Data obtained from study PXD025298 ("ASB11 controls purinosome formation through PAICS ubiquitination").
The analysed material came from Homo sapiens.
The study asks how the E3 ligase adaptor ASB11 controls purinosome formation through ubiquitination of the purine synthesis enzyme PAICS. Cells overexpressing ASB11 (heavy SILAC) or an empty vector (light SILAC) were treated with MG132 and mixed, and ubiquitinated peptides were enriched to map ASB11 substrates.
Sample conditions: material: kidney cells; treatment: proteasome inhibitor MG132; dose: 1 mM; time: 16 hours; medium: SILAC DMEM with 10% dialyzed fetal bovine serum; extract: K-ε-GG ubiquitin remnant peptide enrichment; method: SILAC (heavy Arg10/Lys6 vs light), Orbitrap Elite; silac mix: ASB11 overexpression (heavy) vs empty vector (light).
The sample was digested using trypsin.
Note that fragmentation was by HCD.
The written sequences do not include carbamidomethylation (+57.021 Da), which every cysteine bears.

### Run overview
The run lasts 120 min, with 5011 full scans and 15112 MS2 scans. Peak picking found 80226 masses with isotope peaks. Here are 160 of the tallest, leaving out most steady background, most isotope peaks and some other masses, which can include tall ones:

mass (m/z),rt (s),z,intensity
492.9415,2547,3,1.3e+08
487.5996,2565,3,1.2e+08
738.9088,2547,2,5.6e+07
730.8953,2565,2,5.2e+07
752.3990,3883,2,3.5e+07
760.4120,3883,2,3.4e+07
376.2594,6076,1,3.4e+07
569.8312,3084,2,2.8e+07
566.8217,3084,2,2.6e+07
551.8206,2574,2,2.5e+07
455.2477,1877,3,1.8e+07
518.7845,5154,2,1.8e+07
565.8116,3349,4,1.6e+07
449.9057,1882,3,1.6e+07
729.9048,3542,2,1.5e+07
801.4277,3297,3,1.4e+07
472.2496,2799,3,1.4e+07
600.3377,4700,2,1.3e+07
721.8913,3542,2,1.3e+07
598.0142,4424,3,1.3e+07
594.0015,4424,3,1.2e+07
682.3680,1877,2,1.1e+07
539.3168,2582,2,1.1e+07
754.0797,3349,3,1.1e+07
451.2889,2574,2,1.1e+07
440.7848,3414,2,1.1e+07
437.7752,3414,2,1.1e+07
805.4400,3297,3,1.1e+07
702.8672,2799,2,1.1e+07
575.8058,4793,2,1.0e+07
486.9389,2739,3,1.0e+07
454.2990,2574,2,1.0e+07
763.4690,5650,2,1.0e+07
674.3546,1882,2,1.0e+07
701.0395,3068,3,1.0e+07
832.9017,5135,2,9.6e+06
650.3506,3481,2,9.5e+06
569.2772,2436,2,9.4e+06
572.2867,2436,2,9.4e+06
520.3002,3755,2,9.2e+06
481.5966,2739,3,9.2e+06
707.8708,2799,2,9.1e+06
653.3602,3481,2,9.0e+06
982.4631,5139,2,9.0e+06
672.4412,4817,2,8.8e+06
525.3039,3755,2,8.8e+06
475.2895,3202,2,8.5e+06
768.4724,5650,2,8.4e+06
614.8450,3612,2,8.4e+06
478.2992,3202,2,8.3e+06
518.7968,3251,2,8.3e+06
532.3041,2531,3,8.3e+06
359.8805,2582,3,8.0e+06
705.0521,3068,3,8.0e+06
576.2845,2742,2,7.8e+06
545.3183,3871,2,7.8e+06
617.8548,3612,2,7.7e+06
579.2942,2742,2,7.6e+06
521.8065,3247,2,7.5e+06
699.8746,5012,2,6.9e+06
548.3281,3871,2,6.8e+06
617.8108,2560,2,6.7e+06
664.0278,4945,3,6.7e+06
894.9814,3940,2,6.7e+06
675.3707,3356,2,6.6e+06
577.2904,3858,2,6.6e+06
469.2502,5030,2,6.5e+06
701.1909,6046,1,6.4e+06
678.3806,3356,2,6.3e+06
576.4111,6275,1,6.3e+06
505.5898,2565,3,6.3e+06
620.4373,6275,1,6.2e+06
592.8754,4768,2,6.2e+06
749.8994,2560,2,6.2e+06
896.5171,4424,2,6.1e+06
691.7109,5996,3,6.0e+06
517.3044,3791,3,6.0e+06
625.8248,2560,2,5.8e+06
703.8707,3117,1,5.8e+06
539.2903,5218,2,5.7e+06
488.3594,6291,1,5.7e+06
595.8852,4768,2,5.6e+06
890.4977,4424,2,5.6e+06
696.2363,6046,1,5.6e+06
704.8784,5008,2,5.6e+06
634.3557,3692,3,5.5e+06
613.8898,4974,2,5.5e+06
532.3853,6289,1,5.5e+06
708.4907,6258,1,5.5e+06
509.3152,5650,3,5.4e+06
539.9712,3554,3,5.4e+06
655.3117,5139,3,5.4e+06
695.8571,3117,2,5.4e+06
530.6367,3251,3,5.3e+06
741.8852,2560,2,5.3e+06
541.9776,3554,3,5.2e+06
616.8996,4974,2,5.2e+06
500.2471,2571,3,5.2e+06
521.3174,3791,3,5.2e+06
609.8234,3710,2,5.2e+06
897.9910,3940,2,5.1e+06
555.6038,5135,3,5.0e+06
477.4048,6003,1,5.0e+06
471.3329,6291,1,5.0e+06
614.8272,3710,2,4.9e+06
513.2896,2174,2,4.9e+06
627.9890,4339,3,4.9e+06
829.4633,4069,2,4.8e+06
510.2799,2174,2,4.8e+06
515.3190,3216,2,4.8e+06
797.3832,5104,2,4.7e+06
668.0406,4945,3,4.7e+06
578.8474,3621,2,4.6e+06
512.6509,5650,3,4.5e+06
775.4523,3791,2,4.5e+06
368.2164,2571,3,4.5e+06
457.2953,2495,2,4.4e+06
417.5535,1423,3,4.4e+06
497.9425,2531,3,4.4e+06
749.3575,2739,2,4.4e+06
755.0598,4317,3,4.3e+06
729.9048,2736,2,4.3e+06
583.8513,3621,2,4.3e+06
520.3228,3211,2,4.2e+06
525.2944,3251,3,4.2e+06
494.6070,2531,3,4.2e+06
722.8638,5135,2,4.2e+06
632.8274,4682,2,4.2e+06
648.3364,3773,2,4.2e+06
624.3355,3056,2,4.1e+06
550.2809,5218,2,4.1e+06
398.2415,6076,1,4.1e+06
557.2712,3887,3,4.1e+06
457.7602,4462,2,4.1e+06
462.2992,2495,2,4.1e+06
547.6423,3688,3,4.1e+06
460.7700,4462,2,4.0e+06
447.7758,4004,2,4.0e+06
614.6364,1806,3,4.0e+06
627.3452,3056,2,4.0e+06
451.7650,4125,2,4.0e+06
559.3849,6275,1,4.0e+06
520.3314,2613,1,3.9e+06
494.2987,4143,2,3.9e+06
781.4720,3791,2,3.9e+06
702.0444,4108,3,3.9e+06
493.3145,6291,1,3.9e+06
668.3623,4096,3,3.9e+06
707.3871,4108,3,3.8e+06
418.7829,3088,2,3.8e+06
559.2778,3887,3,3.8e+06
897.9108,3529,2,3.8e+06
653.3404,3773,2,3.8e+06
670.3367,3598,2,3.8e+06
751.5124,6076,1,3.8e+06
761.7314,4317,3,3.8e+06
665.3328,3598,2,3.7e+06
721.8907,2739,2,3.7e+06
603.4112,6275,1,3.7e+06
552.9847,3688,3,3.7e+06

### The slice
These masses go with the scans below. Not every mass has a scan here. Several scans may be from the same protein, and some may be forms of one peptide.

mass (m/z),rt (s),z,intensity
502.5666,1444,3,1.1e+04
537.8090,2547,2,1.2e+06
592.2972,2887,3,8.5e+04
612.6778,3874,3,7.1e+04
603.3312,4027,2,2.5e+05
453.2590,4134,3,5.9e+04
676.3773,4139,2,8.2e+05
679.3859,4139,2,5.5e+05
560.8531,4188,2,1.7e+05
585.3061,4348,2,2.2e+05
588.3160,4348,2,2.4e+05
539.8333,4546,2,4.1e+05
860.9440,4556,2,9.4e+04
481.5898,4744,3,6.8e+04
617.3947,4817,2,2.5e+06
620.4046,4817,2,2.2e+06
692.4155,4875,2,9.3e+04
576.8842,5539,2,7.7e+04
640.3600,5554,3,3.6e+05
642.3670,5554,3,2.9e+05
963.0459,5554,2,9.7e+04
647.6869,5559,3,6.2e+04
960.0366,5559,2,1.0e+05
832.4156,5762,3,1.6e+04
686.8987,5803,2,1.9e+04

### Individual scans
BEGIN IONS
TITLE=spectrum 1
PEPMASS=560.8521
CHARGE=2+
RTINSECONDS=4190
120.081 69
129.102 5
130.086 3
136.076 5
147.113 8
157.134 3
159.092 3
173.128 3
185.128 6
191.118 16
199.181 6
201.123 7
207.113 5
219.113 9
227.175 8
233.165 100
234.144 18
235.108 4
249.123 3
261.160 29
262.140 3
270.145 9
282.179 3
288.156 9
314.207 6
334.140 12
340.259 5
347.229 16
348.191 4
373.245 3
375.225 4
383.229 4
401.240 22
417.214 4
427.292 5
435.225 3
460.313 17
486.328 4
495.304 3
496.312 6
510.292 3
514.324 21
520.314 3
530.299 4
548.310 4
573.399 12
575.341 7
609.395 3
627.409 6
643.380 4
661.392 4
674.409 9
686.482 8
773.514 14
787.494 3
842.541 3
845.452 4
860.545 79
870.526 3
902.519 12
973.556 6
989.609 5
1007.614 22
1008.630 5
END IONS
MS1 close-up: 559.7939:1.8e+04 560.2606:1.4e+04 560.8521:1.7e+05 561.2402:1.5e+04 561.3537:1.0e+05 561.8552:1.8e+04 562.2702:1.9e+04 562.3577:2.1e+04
Fragment annotation: imm F = 120.081, y(1)-H2O+ = 129.102, y(1)-NH3+ = 130.086, y(1)+ = 147.113, internal-SL-CO = 173.128, internal-LI-CO = 199.181, internal-SL = 201.123, internal-FS-CO = 207.113, internal-LI = 227.175, a(2)+ = 233.165, y(2)+ = 234.144, internal-FS = 235.108, b(2)+ = 261.160, internal-SSL-H2O = 270.145, internal-SSL = 288.156, internal-SLI = 314.207, internal-LIL = 340.259, y(3)+ = 347.229, b(3)+ = 348.191, internal-SSLI = 401.240, b(4)-H2O+ = 417.214, internal-SLIL = 427.292, b(4)+ = 435.225, y(4)+ = 460.313, y(9)-H2O++ = 495.304, a(5)+ = 520.314, b(5)-H2O+ = 530.299, b(5)+ = 548.310, y(5)+ = 573.399, b(6)-H2O+ = 643.380, b(6)+ = 661.392, y(6)+ = 686.482, y(7)+ = 773.514, y(8)-H2O+ = 842.541, y(8)+ = 860.545, y(9)-H2O+ = 989.609, y(9)+ = 1007.614, y(9)+ M+1 = 1008.630
ID: LFSSLILISK - confident
Source protein: Exportin-2 (CSE1L, P55060)

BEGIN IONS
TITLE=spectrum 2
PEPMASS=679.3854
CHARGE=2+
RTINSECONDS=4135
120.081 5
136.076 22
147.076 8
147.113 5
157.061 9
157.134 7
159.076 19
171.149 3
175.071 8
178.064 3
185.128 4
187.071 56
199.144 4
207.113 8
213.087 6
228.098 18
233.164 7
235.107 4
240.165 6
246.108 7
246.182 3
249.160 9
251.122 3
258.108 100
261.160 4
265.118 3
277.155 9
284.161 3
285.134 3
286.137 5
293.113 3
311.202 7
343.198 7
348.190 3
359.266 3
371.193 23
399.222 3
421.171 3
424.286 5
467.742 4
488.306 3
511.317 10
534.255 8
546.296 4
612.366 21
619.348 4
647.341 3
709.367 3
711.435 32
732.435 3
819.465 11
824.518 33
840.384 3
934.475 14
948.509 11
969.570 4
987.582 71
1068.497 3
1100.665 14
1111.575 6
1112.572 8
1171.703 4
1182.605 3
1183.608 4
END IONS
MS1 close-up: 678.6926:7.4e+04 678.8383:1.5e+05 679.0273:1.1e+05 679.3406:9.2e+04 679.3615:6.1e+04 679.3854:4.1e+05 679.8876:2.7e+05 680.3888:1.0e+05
Fragment annotation: imm Y = 136.076, internal-AI-CO = 157.134, a(2)+ = 159.076, internal-AI = 185.128, b(2)+ = 187.071, y(2)+ = 240.165, internal-IY-CO = 249.160, b(3)+ = 258.108, internal-IY = 277.155, y(3)+ = 311.202, a(4)+ = 343.198, internal-AIY = 348.190, b(4)+ = 371.193, y(4)+ = 424.286, y(5)+ = 511.317, b(5)+ = 534.255, y(6)+ = 612.366, a(6)+ = 619.348, b(6)+ = 647.341, y(7)+ = 711.435, y(8)+ = 824.518, y(9)-H2O+ = 969.570, y(9)+ = 987.582, y(10)+ = 1100.665, y(11)+ = 1171.703
ID: DAAIYLVTSLASK(+6.02) - confident
Source protein: Exportin-2 (CSE1L, P55060)

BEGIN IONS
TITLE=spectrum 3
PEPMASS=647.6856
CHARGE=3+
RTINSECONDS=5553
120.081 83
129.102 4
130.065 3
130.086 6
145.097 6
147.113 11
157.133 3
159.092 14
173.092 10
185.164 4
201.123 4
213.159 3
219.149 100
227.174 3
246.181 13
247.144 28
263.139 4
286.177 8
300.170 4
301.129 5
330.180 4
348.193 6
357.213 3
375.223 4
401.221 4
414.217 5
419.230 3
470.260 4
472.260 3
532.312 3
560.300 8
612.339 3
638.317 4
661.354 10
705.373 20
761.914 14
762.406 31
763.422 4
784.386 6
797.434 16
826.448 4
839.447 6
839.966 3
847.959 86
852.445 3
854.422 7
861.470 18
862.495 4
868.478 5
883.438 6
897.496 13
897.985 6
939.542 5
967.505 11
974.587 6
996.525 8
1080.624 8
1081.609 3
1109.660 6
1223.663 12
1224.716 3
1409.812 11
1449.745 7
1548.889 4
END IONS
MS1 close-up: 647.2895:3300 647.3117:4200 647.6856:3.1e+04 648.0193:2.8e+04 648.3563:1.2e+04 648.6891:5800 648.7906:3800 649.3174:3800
Fragment annotation: none
ID: unassigned

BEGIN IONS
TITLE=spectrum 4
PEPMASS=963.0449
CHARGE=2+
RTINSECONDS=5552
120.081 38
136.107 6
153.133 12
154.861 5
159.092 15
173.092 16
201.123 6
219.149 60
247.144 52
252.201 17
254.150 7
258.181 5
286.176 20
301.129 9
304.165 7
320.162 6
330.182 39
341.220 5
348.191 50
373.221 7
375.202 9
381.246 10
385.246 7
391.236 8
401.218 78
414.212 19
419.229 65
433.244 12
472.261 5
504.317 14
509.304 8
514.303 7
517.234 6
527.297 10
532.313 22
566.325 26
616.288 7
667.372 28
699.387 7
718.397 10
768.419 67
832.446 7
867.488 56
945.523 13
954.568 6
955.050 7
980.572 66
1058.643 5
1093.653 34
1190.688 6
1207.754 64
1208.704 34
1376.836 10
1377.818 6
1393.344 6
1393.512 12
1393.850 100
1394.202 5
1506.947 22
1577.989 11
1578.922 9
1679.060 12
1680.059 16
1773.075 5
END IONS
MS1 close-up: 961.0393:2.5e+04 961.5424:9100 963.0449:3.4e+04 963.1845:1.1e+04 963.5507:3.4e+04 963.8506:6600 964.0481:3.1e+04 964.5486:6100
Fragment annotation: imm F = 120.081, y(1)-NH3+ = 136.107, y(1)+ = 153.133, imm W = 159.092, internal-TA = 173.092, internal-VT = 201.123, a(2)+ = 219.149, b(2)+ = 247.144, y(2)+ = 252.201, internal-TAI = 286.176, internal-WN = 301.129, b(3)-H2O+ = 330.182, internal-NLL = 341.220, b(3)+ = 348.191, y(3)+ = 381.246, internal-VTAI = 385.246, a(4)+ = 391.236, b(4)-H2O+ = 401.218, internal-IWN = 414.212, b(4)+ = 419.229, internal-TAIW = 472.261, a(5)+ = 504.317, y(4)+ = 509.304, b(5)-H2O+ = 514.303, internal-IWNL = 527.297, b(5)+ = 532.313, y(5)+ = 566.325, y(6)+ = 667.372, b(6)+ = 718.397, y(7)+ = 768.419, y(8)+ = 867.488, b(8)+ = 945.523, y(9)+ = 980.572, y(10)+ = 1093.653
ID: FVTAIWNLLVTTGQEVK(+6.02) - confident
Source protein: Exportin-2 (CSE1L, P55060)

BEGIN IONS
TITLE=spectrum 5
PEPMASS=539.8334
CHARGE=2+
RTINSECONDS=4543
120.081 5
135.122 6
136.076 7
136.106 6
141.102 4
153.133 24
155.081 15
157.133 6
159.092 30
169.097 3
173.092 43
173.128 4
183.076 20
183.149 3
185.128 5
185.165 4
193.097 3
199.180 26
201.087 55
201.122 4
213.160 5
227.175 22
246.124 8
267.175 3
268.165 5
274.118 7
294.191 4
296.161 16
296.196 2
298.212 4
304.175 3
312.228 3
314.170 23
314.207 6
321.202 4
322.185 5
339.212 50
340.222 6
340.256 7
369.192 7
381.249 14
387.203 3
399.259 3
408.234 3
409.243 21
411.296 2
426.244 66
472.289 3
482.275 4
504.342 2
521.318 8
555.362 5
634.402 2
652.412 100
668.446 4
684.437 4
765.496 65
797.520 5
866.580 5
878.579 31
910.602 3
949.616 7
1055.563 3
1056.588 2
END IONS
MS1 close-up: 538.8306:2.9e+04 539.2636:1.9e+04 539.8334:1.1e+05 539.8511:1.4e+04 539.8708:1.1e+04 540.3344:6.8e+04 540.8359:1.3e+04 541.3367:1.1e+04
Fragment annotation: y(1)-H2O+ = 135.122, y(1)-NH3+ = 136.106, y(1)+ = 153.133, internal-AL-CO = 157.133, imm W = 159.092, a(2)+ = 173.092, internal-LS-CO = 173.128, b(2)-H2O+ = 183.076, internal-AL = 185.128, internal-LL-CO = 199.180, b(2)+ = 201.087, internal-LS = 201.122, internal-LL = 227.175, internal-SW-CO = 246.124, internal-SW = 274.118, b(3)-H2O+ = 296.161, internal-LLS-H2O = 296.196, internal-ALL = 298.212, b(3)+ = 314.170, internal-LLS = 314.207, y(2)-H2O+ = 321.202, y(2)-NH3+ = 322.185, y(2)+ = 339.212, internal-LLL = 340.256, internal-LSW-H2O = 369.192, internal-LSW = 387.203, y(3)-H2O+ = 408.234, b(4)-H2O+ = 409.243, internal-ALLL = 411.296, y(3)+ = 426.244, y(4)-H2O+ = 521.318, y(5)-H2O+ = 634.402, y(5)+ = 652.412, y(6)+ = 765.496, y(7)+ = 878.579, y(8)+ = 949.616
ID: EALLLLSWK(+6.02) - confident
Source protein: Dipeptidyl peptidase 9 (DPP9, Q86TI2)

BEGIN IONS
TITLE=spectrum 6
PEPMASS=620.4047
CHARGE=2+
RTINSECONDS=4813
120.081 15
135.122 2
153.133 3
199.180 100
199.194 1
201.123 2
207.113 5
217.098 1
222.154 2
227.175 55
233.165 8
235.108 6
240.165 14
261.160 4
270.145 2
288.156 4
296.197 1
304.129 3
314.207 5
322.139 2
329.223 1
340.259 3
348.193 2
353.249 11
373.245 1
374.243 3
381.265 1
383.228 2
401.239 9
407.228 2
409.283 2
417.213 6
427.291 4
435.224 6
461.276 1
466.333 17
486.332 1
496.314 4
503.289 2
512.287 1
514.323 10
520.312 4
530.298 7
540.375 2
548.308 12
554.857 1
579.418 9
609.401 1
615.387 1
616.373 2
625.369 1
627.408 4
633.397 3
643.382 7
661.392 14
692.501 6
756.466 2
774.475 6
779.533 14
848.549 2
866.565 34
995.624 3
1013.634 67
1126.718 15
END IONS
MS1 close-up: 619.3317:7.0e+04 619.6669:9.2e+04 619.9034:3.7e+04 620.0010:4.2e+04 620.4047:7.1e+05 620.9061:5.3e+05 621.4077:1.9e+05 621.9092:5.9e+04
Relative to scan 1, this peptide measures about 119.11 Da heavier. Moved by the same mass: scan 1's y(2)+ to 353.249 (y(3)+ here), y(3)+ to 466.333 (y(4)+ here), y(4)+ to 579.418 (y(5)+ here), y(5)+ to 692.501 (y(6)+ here), y(9)+ to 1126.718 (y(10)+ here).
Fragment annotation: imm F = 120.081, y(1)-H2O+ = 135.122, y(1)+ = 153.133, a(2)+ = 199.180, internal-SL = 201.123, internal-FS-CO = 207.113, internal-FS-H2O = 217.098, y(2)-H2O+ = 222.154, b(2)+ = 227.175, internal-LF-CO = 233.165, internal-FS = 235.108, y(2)+ = 240.165, internal-LF = 261.160, internal-SSL-H2O = 270.145, internal-SSL = 288.156, internal-SLI-H2O = 296.197, internal-FSS-H2O = 304.129, internal-SLI = 314.207, internal-FSS = 322.139, internal-LIL = 340.259, internal-LFS = 348.193, y(3)+ = 353.249, b(3)+ = 374.243, y(7)-H2O++ = 381.265, internal-SSLI = 401.239, internal-SLIL = 427.291, internal-LFSS = 435.224, b(4)+ = 461.276, y(4)+ = 466.333, a(5)+ = 520.312, b(5)-H2O+ = 530.298, b(5)+ = 548.308, y(10)-H2O++ = 554.857, y(5)+ = 579.418, a(6)+ = 633.397, b(6)-H2O+ = 643.382, b(6)+ = 661.392, y(6)+ = 692.501, b(7)-H2O+ = 756.466, b(7)+ = 774.475, y(7)+ = 779.533, y(8)-H2O+ = 848.549, y(8)+ = 866.565, y(9)-H2O+ = 995.624, y(9)+ = 1013.634, y(10)+ = 1126.718
ID: ILFSSLILISK(+6.02) - confident
Source protein: Exportin-2 (CSE1L, P55060)

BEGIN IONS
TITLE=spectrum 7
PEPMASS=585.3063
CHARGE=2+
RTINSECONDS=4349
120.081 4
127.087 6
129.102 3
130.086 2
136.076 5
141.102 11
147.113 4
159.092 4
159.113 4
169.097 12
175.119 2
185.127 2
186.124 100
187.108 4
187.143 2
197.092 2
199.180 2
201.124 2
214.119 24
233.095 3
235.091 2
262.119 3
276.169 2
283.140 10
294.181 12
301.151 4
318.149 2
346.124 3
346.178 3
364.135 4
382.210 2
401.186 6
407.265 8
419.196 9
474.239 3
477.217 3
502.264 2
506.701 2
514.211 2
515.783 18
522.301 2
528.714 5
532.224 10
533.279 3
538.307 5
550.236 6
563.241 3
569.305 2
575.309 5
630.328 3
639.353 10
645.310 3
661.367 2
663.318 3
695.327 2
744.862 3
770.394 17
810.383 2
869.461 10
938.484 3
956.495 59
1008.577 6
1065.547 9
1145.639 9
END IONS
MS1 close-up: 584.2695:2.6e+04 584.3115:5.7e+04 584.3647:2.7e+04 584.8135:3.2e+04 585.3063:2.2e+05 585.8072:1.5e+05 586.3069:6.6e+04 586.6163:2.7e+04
Fragment annotation: imm F = 120.081, y(1)-H2O+ = 129.102, y(1)-NH3+ = 130.086, y(1)+ = 147.113, internal-VS-CO = 159.113, internal-VS-H2O = 169.097, a(2)+ = 186.124, internal-VS = 187.108, b(2)-NH3+ = 197.092, b(2)+ = 214.119, internal-MT = 233.095, y(2)-H2O+ = 276.169, b(3)-H2O+ = 283.140, y(2)+ = 294.181, b(3)+ = 301.151, internal-SVM = 318.149, internal-MTM-H2O = 346.124, internal-TMI = 346.178, internal-MTM = 364.135, b(4)-H2O+ = 382.210, y(3)+ = 407.265, internal-SVMT = 419.196, internal-MTMI = 477.217, y(4)+ = 538.307, y(5)+ = 639.353, y(6)+ = 770.394, y(7)+ = 869.461, y(8)-H2O+ = 938.484, y(8)+ = 956.495
ID: NVSVMTMIFK - confident
Source protein: Translation initiation factor eIF2B subunit epsilon (EIF2B5, Q13144)

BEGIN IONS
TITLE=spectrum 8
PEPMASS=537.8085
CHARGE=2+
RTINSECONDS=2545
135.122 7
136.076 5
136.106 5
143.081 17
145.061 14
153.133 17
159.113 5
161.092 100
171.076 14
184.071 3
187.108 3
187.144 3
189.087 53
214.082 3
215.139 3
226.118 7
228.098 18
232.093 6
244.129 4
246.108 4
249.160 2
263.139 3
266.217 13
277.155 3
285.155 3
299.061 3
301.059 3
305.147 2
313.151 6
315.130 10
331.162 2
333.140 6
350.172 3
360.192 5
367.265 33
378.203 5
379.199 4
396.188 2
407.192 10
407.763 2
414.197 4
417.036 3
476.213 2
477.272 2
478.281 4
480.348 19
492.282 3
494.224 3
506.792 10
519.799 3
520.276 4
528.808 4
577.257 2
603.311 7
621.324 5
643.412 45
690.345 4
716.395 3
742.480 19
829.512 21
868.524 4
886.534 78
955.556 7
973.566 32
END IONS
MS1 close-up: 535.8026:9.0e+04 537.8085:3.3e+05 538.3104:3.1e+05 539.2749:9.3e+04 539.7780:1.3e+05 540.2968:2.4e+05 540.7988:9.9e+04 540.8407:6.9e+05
Fragment annotation: y(1)-H2O+ = 135.122, imm Y = 136.076, y(1)-NH3+ = 136.106, internal-SG = 145.061, y(1)+ = 153.133, internal-SV-CO = 159.113, a(2)+ = 161.092, b(2)-H2O+ = 171.076, internal-SV = 187.108, internal-IT-CO = 187.144, b(2)+ = 189.087, internal-SGS-H2O = 214.082, internal-IT = 215.139, internal-GSV-H2O = 226.118, b(3)-H2O+ = 228.098, internal-SGS = 232.093, internal-GSV = 244.129, b(3)+ = 246.108, internal-YI-CO = 249.160, internal-VY = 263.139, y(2)+ = 266.217, internal-YI = 277.155, a(4)+ = 305.147, b(4)-H2O+ = 315.130, internal-SGSV = 331.162, b(4)+ = 333.140, internal-SVY = 350.172, internal-YIT-H2O = 360.192, y(3)+ = 367.265, internal-YIT = 378.203, internal-GSVY = 407.192, b(5)-H2O+ = 414.197, internal-VYIT = 477.272, y(9)-H2O++ = 478.281, y(4)+ = 480.348, precursor-H2O++ = 528.808, b(6)-H2O+ = 577.257, y(5)+ = 643.412, b(7)-H2O+ = 690.345, y(6)+ = 742.480, y(7)+ = 829.512, y(8)-H2O+ = 868.524, y(8)+ = 886.534, y(9)-H2O+ = 955.556, y(9)+ = 973.566
ID: TSGSVYITLK(+6.02) - confident
Source protein: Signal recognition particle 14 kDa protein (SRP14, P37108)

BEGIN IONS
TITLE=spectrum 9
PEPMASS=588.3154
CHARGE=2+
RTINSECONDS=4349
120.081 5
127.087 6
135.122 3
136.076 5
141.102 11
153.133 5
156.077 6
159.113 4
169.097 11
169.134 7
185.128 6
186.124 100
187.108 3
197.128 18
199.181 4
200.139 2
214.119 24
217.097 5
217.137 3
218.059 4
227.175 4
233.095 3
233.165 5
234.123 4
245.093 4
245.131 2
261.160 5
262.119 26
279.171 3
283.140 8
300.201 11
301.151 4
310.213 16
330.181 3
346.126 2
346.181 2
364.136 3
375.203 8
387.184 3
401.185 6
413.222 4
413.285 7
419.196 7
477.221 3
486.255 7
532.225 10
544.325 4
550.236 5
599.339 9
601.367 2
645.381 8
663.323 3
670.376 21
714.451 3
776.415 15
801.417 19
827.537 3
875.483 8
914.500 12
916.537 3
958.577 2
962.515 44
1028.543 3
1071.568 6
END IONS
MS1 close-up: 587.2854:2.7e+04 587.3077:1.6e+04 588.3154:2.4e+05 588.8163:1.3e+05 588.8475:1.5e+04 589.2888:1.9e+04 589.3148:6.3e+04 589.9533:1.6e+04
Against scan 7, the neutral mass is about 6.02 Da heavier. The peaks in common include that scan's b(2)+ and b(3)+. Moved by the same mass: scan 7's y(1)+ to 153.133, y(2)+ to 300.201, y(3)+ to 413.285, y(4)+ to 544.325, y(6)+ to 776.415.
Fragment annotation: imm F = 120.081, y(1)-H2O+ = 135.122, y(1)+ = 153.133, internal-VS-CO = 159.113, internal-VS-H2O = 169.097, a(2)+ = 186.124, internal-VS = 187.108, b(2)+ = 214.119, internal-MI-CO = 217.137, internal-MT = 233.095, internal-IF-CO = 233.165, internal-MI = 245.131, internal-IF = 261.160, b(3)-H2O+ = 283.140, y(2)+ = 300.201, b(3)+ = 301.151, internal-MTM-H2O = 346.126, internal-TMI = 346.181, internal-MTM = 364.136, y(3)+ = 413.285, internal-SVMT = 419.196, internal-MTMI = 477.221, y(4)+ = 544.325, y(6)+ = 776.415, y(7)+ = 875.483, y(8)+ = 962.515
ID: NVSVMTMIFK(+6.02) - confident
Source protein: Translation initiation factor eIF2B subunit epsilon (EIF2B5, Q13144)

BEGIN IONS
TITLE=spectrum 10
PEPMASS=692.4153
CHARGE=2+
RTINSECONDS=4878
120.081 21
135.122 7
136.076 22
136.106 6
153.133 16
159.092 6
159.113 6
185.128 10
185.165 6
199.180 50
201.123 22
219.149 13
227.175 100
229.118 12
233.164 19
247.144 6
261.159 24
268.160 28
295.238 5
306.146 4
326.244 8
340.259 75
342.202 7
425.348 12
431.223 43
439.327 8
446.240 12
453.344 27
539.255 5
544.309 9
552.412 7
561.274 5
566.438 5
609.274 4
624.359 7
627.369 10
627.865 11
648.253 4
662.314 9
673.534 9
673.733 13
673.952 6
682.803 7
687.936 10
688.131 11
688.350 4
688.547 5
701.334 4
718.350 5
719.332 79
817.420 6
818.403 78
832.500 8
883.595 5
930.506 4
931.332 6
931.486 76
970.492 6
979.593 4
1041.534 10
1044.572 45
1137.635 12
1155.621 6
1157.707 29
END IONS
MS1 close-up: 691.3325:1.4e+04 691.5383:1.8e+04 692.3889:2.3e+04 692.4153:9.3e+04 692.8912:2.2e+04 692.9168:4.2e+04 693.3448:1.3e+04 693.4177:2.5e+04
Fragment annotation: imm F = 120.081, y(1)+ = 185.128, a(2)+ = 199.180, b(2)+ = 227.175, internal-LLV = 326.244, b(3)+ = 340.259, a(4)+ = 425.348, internal-LLLV = 439.327, y(3)+ = 446.240, b(4)+ = 453.344, y(5)+ = 662.314, y(6)+ = 719.332, y(7)+ = 818.403, y(8)+ = 931.486, y(9)+ = 1044.572
ID: LLLLLVGTDFNR(+10.01) - confident
Source protein: Dual E2 ubiquitin-conjugating enzyme/E3 ubiquitin-protein ligase BIRC6 (BIRC6, Q9NR09)

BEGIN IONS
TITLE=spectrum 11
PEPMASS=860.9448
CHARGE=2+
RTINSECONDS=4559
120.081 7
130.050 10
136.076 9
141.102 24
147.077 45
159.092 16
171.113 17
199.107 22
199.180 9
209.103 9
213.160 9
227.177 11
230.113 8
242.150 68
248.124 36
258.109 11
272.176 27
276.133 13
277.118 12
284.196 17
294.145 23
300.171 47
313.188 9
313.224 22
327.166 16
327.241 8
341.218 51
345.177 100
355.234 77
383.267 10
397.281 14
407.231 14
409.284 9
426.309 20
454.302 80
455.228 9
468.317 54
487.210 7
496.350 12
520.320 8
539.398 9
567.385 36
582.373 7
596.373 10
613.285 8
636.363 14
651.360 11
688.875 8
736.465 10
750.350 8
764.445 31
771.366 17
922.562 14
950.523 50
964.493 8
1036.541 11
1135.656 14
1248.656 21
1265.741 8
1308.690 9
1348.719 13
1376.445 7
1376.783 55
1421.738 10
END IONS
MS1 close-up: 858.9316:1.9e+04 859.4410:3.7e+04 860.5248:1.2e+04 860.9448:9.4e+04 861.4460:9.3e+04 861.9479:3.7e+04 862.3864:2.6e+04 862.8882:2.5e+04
Fragment annotation: y(1)-NH3+ = 130.050, y(1)+ = 147.077, imm W = 159.092, y(2)-H2O+ = 230.113, y(2)+ = 248.124, a(2)+ = 272.176, b(2)+ = 300.171, y(3)-H2O+ = 327.166, y(3)+ = 345.177, y(4)-H2O+ = 455.228, b(6)+ = 764.445, y(7)+ = 771.366, b(7)+ = 950.523, b(10)+ = 1248.656
ID: LWLTLHWPSNQPTQ - confident
Source protein: Gem-associated protein 5 (GEMIN5, Q8TEQ6)

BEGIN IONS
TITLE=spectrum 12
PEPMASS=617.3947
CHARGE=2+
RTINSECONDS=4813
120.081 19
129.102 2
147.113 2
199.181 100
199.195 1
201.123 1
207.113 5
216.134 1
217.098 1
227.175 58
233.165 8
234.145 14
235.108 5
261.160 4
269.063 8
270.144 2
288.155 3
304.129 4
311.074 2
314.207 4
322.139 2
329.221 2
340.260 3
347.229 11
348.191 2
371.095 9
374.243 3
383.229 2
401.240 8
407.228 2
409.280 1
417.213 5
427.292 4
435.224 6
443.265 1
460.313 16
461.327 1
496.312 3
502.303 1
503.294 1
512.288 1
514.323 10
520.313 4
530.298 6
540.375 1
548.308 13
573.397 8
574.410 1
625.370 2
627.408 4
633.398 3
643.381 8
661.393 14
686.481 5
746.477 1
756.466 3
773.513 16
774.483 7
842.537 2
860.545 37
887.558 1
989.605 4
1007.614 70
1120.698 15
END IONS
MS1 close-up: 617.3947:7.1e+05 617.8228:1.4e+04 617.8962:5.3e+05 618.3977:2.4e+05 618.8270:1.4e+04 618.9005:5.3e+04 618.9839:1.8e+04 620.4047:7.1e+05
Compared with scan 6, this peptide measures about 6.02 Da lighter. Shared peaks include scan 6's b(2)+, b(3)+, b(5)+, b(6)+ and b(7)+. Moved by the same mass: scan 6's y(1)+ to 147.113, y(2)+ to 234.145, y(3)+ to 347.229, y(4)+ to 460.313, y(5)+ to 573.397.
Fragment annotation: imm F = 120.081, y(1)-H2O+ = 129.102, y(1)+ = 147.113, a(2)+ = 199.181, internal-SL = 201.123, internal-FS-CO = 207.113, y(2)-H2O+ = 216.134, internal-FS-H2O = 217.098, b(2)+ = 227.175, internal-LF-CO = 233.165, y(2)+ = 234.145, internal-FS = 235.108, internal-LF = 261.160, internal-SSL-H2O = 270.144, internal-SSL = 288.155, internal-FSS-H2O = 304.129, internal-SLI = 314.207, internal-FSS = 322.139, y(3)-H2O+ = 329.221, internal-LIL = 340.260, y(3)+ = 347.229, internal-LFS = 348.191, b(3)+ = 374.243, internal-SSLI = 401.240, internal-SLIL = 427.292, internal-LFSS = 435.224, b(4)-H2O+ = 443.265, y(4)+ = 460.313, a(5)+ = 520.313, b(5)-H2O+ = 530.298, b(5)+ = 548.308, y(5)+ = 573.397, y(5)+ M+1 = 574.410, a(6)+ = 633.398, b(6)-H2O+ = 643.381, b(6)+ = 661.393, y(6)+ = 686.481, a(7)+ = 746.477, b(7)-H2O+ = 756.466, y(7)+ = 773.513, b(7)+ = 774.483, y(8)-H2O+ = 842.537, y(8)+ = 860.545, b(8)+ = 887.558, y(9)-H2O+ = 989.605, y(9)+ = 1007.614, y(10)+ = 1120.698
ID: ILFSSLILISK - confident
Source protein: Exportin-2 (CSE1L, P55060)

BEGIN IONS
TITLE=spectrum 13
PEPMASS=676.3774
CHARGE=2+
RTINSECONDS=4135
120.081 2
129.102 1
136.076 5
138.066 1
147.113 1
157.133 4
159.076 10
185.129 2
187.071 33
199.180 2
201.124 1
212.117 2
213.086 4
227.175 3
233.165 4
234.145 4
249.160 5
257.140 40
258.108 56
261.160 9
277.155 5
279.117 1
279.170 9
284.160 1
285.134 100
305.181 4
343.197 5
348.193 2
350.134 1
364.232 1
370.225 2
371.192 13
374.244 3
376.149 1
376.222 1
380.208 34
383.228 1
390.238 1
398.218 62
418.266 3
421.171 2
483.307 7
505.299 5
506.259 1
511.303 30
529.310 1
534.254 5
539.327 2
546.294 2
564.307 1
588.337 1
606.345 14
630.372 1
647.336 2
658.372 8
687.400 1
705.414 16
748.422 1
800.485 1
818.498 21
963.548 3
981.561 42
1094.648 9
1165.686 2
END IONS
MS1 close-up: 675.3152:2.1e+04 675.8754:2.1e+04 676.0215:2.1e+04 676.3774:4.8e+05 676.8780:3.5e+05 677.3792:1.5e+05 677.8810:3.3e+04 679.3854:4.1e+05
Relative to scan 2, the neutral mass is about 6.02 Da lighter. The peaks in common include scan 2's b(2)+, b(3)+, b(4)+, b(5)+ and b(6)+. Moved by the same mass: that scan's y(2)+ to 234.145, y(3)+ to 305.181, y(4)+ to 418.266, y(5)+ to 505.299, y(6)+ to 606.345.
Fragment annotation: y(1)-H2O+ = 129.102, imm Y = 136.076, y(1)+ = 147.113, internal-AI-CO = 157.133, a(2)+ = 159.076, internal-AI = 185.129, b(2)+ = 187.071, internal-VT = 201.124, y(2)+ = 234.145, internal-IY-CO = 249.160, b(3)+ = 258.108, internal-IY = 277.155, y(3)+ = 305.181, a(4)+ = 343.197, internal-AIY = 348.193, b(4)+ = 371.192, internal-YLV = 376.222, internal-IYL = 390.238, y(4)+ = 418.266, y(5)+ = 505.299, a(5)+ = 506.259, b(5)+ = 534.254, y(6)-H2O+ = 588.337, y(6)+ = 606.345, b(6)+ = 647.336, y(7)-H2O+ = 687.400, y(7)+ = 705.414, y(8)-H2O+ = 800.485, y(8)+ = 818.498, y(9)-H2O+ = 963.548, y(9)+ = 981.561, y(10)+ = 1094.648, y(11)+ = 1165.686
ID: DAAIYLVTSLASK - confident
Source protein: Exportin-2 (CSE1L, P55060)

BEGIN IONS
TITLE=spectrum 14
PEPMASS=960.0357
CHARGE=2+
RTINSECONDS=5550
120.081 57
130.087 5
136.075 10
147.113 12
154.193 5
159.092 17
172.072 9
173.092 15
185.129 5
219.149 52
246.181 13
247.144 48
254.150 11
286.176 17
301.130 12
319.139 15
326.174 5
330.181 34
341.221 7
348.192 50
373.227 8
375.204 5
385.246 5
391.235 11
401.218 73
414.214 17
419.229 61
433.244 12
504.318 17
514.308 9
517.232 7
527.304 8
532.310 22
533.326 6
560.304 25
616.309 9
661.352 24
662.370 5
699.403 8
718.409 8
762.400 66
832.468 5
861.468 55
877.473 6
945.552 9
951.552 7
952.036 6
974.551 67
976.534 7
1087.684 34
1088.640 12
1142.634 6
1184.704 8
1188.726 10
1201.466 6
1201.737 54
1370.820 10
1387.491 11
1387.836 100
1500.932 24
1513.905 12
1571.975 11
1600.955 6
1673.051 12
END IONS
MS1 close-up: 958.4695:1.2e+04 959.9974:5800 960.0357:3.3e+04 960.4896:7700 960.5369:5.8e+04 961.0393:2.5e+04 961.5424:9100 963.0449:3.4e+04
Against scan 4, the neutral mass is about 6.02 Da lighter. The peaks in common include that scan's b(2)+, b(3)+, b(4)+ and b(5)+. Moved by the same mass: that scan's y(1)+ to 147.113, y(2)+ to 246.181, y(5)+ to 560.304, y(6)+ to 661.352, y(7)+ to 762.400.
Fragment annotation: imm F = 120.081, y(1)-NH3+ = 130.087, y(1)+ = 147.113, imm W = 159.092, internal-TA = 173.092, internal-AI = 185.129, a(2)+ = 219.149, y(2)+ = 246.181, b(2)+ = 247.144, internal-TAI = 286.176, internal-WN = 301.130, b(3)-H2O+ = 330.181, internal-NLL = 341.221, b(3)+ = 348.192, internal-VTAI = 385.246, a(4)+ = 391.235, b(4)-H2O+ = 401.218, internal-IWN = 414.214, b(4)+ = 419.229, a(5)+ = 504.318, b(5)-H2O+ = 514.308, internal-IWNL = 527.304, b(5)+ = 532.310, y(5)+ = 560.304, y(6)+ = 661.352, y(7)+ = 762.400, y(8)+ = 861.468, y(9)+ = 974.551
ID: FVTAIWNLLVTTGQEVK - confident
Source protein: Exportin-2 (CSE1L, P55060)

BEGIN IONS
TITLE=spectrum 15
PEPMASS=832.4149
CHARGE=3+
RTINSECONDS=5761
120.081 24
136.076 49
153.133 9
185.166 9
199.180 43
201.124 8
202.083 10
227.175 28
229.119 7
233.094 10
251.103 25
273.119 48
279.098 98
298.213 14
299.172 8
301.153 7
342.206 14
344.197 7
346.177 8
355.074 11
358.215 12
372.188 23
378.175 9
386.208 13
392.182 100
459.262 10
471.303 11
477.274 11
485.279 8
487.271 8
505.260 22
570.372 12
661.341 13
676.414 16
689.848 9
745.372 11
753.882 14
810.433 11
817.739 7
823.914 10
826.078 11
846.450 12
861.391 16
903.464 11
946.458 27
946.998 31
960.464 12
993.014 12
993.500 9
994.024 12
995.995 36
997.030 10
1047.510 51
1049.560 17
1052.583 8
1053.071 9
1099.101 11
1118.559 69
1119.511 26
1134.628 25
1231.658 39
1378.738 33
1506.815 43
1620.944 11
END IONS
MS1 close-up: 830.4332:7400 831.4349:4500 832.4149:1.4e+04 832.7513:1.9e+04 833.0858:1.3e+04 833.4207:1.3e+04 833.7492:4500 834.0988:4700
Fragment annotation: imm F = 120.081, imm Y = 136.076, a(2)+ = 251.103, internal-SNA = 273.119, b(2)+ = 279.098, internal-NAI = 299.172, internal-VSN = 301.153, internal-DLL = 342.206, internal-VSNA = 372.188, internal-SNAI = 386.208, b(3)+ = 392.182, a(4)+ = 477.274, b(4)-H2O+ = 487.271, b(4)+ = 505.260, y(11)++ = 689.848, y(12)-NH3++ = 745.372, y(12)++ = 753.882, y(13)++ = 810.433, y(6)+ = 861.391, y(16)++ = 946.458, y(7)+ = 960.464, y(17)++ = 995.995, y(8)+ = 1047.510, y(18)++ = 1052.583, y(18)++ M+1 = 1053.071, y(9)+ = 1118.559
ID: YDLLVSNAIQFLASVCERPHY - probable
Source protein: Exportin-2 (CSE1L, P55060)

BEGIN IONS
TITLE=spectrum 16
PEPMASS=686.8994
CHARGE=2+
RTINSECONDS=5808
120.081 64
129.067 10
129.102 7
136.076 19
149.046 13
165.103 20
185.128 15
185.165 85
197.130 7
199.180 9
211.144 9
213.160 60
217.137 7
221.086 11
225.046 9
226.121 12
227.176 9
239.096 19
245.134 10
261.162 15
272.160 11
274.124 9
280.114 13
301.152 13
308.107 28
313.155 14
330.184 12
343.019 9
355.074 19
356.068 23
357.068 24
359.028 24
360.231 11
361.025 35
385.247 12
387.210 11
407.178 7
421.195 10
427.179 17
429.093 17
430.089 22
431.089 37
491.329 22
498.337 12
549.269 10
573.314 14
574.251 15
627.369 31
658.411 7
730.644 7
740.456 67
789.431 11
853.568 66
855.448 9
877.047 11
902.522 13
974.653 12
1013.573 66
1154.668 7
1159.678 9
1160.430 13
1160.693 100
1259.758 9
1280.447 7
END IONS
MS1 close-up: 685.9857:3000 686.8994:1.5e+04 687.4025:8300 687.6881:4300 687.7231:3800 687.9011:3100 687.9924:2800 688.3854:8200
Fragment annotation: imm F = 120.081, y(1)+ = 185.128, a(2)+ = 185.165, b(2)+ = 213.160, y(2)+ = 272.160, b(3)+ = 360.231, y(3)+ = 385.247, internal-CLL = 387.210, internal-VFC = 407.178, internal-FCL = 421.195, y(4)+ = 498.337, y(5)+ = 627.369, y(6)+ = 740.456, y(8)+ = 1013.573
ID: LVFCLLELLSR(+10.01) - confident
Source protein: Gem-associated protein 5 (GEMIN5, Q8TEQ6)

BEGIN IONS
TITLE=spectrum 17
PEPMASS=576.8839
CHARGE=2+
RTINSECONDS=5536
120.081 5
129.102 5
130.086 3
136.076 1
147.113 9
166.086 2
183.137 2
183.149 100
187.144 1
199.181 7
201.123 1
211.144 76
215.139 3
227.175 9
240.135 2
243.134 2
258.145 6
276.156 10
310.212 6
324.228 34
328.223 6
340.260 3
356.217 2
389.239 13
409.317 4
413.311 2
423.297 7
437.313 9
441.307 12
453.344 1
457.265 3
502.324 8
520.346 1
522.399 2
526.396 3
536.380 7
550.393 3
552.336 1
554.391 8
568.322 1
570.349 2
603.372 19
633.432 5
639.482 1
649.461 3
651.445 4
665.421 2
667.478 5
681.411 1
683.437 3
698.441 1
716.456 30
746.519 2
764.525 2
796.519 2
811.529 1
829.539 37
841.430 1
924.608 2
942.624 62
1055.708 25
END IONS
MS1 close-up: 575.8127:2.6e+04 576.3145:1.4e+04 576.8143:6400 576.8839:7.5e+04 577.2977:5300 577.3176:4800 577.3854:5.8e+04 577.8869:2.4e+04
Fragment annotation: y(1)-H2O+ = 129.102, y(1)-NH3+ = 130.086, y(1)+ = 147.113, a(2)+ = 183.149, internal-LT-CO = 187.144, internal-LL-CO = 199.181, b(2)+ = 211.144, internal-LT = 215.139, internal-LL = 227.175, internal-LE = 243.134, y(2)-H2O+ = 258.145, y(2)+ = 276.156, internal-LLT-H2O = 310.212, b(3)+ = 324.228, internal-LLT = 328.223, internal-LLL = 340.260, internal-LLE = 356.217, y(3)+ = 389.239, a(4)+ = 409.317, b(4)+ = 437.313, internal-LLLT = 441.307, internal-LLLL = 453.344, internal-TLLE = 457.265, y(4)+ = 502.324, a(5)+ = 522.399, b(5)+ = 550.393, y(5)+ = 603.372, b(6)-H2O+ = 633.432, b(6)+ = 651.445, y(6)-H2O+ = 698.441, y(6)+ = 716.456, b(7)-H2O+ = 746.519, b(7)+ = 764.525, y(7)-H2O+ = 811.529, y(7)+ = 829.539, y(8)-H2O+ = 924.608, y(8)+ = 942.624, y(9)+ = 1055.708
ID: PLLLLTLLEK - confident
Source protein: Exportin-2 (CSE1L, P55060)

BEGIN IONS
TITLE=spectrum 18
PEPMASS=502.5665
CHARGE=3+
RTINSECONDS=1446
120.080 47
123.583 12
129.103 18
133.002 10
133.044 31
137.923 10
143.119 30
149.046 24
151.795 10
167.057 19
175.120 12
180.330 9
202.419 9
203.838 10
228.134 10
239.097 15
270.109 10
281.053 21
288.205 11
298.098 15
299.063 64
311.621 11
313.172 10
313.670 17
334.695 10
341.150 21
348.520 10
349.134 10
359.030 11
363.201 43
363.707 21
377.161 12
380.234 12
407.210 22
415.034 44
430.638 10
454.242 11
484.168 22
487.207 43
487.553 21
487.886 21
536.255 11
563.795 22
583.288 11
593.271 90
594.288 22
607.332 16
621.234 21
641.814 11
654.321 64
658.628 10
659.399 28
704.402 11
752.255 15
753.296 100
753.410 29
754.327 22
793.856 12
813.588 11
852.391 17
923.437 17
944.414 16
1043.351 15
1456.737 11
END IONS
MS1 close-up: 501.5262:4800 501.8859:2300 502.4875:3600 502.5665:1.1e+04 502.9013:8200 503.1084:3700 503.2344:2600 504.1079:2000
Fragment annotation: imm C(cam) = 133.044, y(1)+ = 175.120, b(3)+ = 270.109, b(4)+ = 341.150, y(6)++ = 377.161, y(3)+ = 407.210, y(4)+ = 536.255, b(5)+ = 583.288, y(5)+ = 593.271, b(6)+ = 654.321, y(6)+ = 753.296, b(7)+ = 753.410, y(7)+ = 852.391, y(8)+ = 923.437
ID: PGDAK(+114.04)AVCGEMTR - confident
Source protein: Dual E2 ubiquitin-conjugating enzyme/E3 ubiquitin-protein ligase BIRC6 (BIRC6, Q9NR09)

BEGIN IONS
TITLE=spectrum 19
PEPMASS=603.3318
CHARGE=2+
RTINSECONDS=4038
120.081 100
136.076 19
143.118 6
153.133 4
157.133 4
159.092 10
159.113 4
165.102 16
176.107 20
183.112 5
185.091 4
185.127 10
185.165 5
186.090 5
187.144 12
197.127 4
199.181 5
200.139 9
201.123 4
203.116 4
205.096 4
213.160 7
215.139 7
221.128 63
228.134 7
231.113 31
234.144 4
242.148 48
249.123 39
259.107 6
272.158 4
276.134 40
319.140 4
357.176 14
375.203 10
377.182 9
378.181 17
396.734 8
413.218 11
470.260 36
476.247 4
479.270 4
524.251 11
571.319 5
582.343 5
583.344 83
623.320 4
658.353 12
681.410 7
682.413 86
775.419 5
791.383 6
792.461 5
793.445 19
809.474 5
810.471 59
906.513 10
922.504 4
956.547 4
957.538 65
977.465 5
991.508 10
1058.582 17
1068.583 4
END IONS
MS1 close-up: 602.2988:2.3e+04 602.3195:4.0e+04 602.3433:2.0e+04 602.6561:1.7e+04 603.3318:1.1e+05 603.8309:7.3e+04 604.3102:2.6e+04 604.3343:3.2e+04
Fragment annotation: imm F = 120.081, y(1)+ = 185.127, internal-VI-CO = 185.165, internal-QV-CO = 200.139, internal-VI = 213.160, a(2)+ = 221.128, internal-QV = 228.134, b(2)-H2O+ = 231.113, y(2)+ = 242.148, b(2)+ = 249.123, internal-FQ = 276.134, y(3)+ = 357.176, internal-FQV = 375.203, internal-TFQ = 377.182, b(3)-H2O+ = 378.181, y(7)-H2O++ = 396.734, y(4)+ = 470.260, internal-TFQV = 476.247, y(8)++ = 479.270, b(4)+ = 524.251, y(5)+ = 583.344, b(5)+ = 623.320, y(6)+ = 682.413, y(7)-H2O+ = 792.461, y(7)-NH3+ = 793.445, y(7)+ = 810.471, y(8)+ = 957.538, y(9)+ = 1058.582
ID: FTFQVIIDGR(+10.01) - confident
Source protein: Interferon-induced, double-stranded RNA-activated protein kinase (EIF2AK2, P19525)

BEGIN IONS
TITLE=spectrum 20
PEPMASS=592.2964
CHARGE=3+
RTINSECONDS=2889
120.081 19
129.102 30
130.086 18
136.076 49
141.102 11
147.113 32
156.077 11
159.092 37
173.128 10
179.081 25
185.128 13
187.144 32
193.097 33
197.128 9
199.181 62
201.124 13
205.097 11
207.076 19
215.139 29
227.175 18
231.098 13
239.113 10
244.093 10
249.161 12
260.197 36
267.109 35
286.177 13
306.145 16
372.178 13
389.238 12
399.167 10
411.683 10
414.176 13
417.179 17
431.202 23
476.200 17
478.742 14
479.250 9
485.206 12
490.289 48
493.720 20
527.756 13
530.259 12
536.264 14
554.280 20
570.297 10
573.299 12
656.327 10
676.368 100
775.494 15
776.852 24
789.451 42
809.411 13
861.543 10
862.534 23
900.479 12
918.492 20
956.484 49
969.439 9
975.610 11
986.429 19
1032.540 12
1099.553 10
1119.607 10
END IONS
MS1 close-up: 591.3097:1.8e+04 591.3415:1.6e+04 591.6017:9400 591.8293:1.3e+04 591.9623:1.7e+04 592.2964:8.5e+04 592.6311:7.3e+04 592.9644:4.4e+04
Fragment annotation: imm F = 120.081, y(1)-H2O+ = 129.102, y(1)-NH3+ = 130.086, y(1)+ = 147.113, imm W = 159.092, internal-TE = 231.098, a(2)+ = 239.113, internal-NE = 244.093, y(2)+ = 260.197, b(2)+ = 267.109, b(5)++ = 372.178, y(3)+ = 389.238, internal-WTE-H2O = 399.167, b(3)+ = 414.176, internal-WTE = 417.179, b(7)-NH3++ = 485.206, y(4)+ = 490.289, b(7)++ = 493.720, internal-ELWT = 530.259, y(5)+ = 676.368, y(6)+ = 789.451, y(7)-H2O+ = 900.479, y(7)+ = 918.492, b(7)+ = 986.429, y(8)+ = 1032.540
ID: HEFK(+114.04)SNELWTEIK - confident
Source protein: Exportin-2 (CSE1L, P55060)

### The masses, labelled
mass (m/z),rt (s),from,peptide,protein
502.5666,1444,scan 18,PGDAK(+114.04)AVCGEMTR,BIRC6
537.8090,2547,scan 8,TSGSVYITLK(+6.02),SRP14
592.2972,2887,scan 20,HEFK(+114.04)SNELWTEIK,CSE1L
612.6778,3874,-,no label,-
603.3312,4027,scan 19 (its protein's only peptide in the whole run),FTFQVIIDGR(+10.01),EIF2AK2 (rests on one peptide)
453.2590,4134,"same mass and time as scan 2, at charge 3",DAAIYLVTSLASK(+6.02),CSE1L
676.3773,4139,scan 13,DAAIYLVTSLASK,CSE1L
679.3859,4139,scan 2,DAAIYLVTSLASK(+6.02),CSE1L
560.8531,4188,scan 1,LFSSLILISK,CSE1L
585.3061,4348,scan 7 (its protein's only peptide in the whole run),NVSVMTMIFK,EIF2B5 (rests on one peptide)
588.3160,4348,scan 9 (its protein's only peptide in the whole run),NVSVMTMIFK(+6.02),EIF2B5 (rests on one peptide)
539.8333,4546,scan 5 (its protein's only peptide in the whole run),EALLLLSWK(+6.02),DPP9 (rests on one peptide)
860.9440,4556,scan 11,LWLTLHWPSNQPTQ,GEMIN5
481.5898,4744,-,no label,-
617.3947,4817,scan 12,ILFSSLILISK,CSE1L
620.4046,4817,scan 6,ILFSSLILISK(+6.02),CSE1L
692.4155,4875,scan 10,LLLLLVGTDFNR(+10.01),BIRC6
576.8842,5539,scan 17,PLLLLTLLEK,CSE1L
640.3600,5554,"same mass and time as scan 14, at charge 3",FVTAIWNLLVTTGQEVK,CSE1L
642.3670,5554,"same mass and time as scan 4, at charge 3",FVTAIWNLLVTTGQEVK(+6.02),CSE1L
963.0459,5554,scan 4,FVTAIWNLLVTTGQEVK(+6.02),CSE1L
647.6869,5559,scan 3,no label,-
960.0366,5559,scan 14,FVTAIWNLLVTTGQEVK,CSE1L
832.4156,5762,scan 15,YDLLVSNAIQFLASVCERPHY,CSE1L
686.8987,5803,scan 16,LVFCLLELLSR(+10.01),GEMIN5

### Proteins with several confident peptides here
- Scans 1, 2, 4, 6, 12, 13, 14, 15, 17 and 20: 7 peptides of Exportin-2 (CSE1L, P55060). These scans cover residues 43-52, 162-174, 207-217, 293-330 and 428-440 of its 971 residues.
- Scans 10 and 18: 2 peptides of Dual E2 ubiquitin-conjugating enzyme/E3 ubiquitin-protein ligase BIRC6 (BIRC6, Q9NR09). These scans cover residues 2383-2394 and 2903-2915 of its 4857 residues.
- Scans 11 and 16: 2 peptides of Gem-associated protein 5 (GEMIN5, Q8TEQ6). These scans cover residues 285-298 and 1119-1129 of its 1508 residues.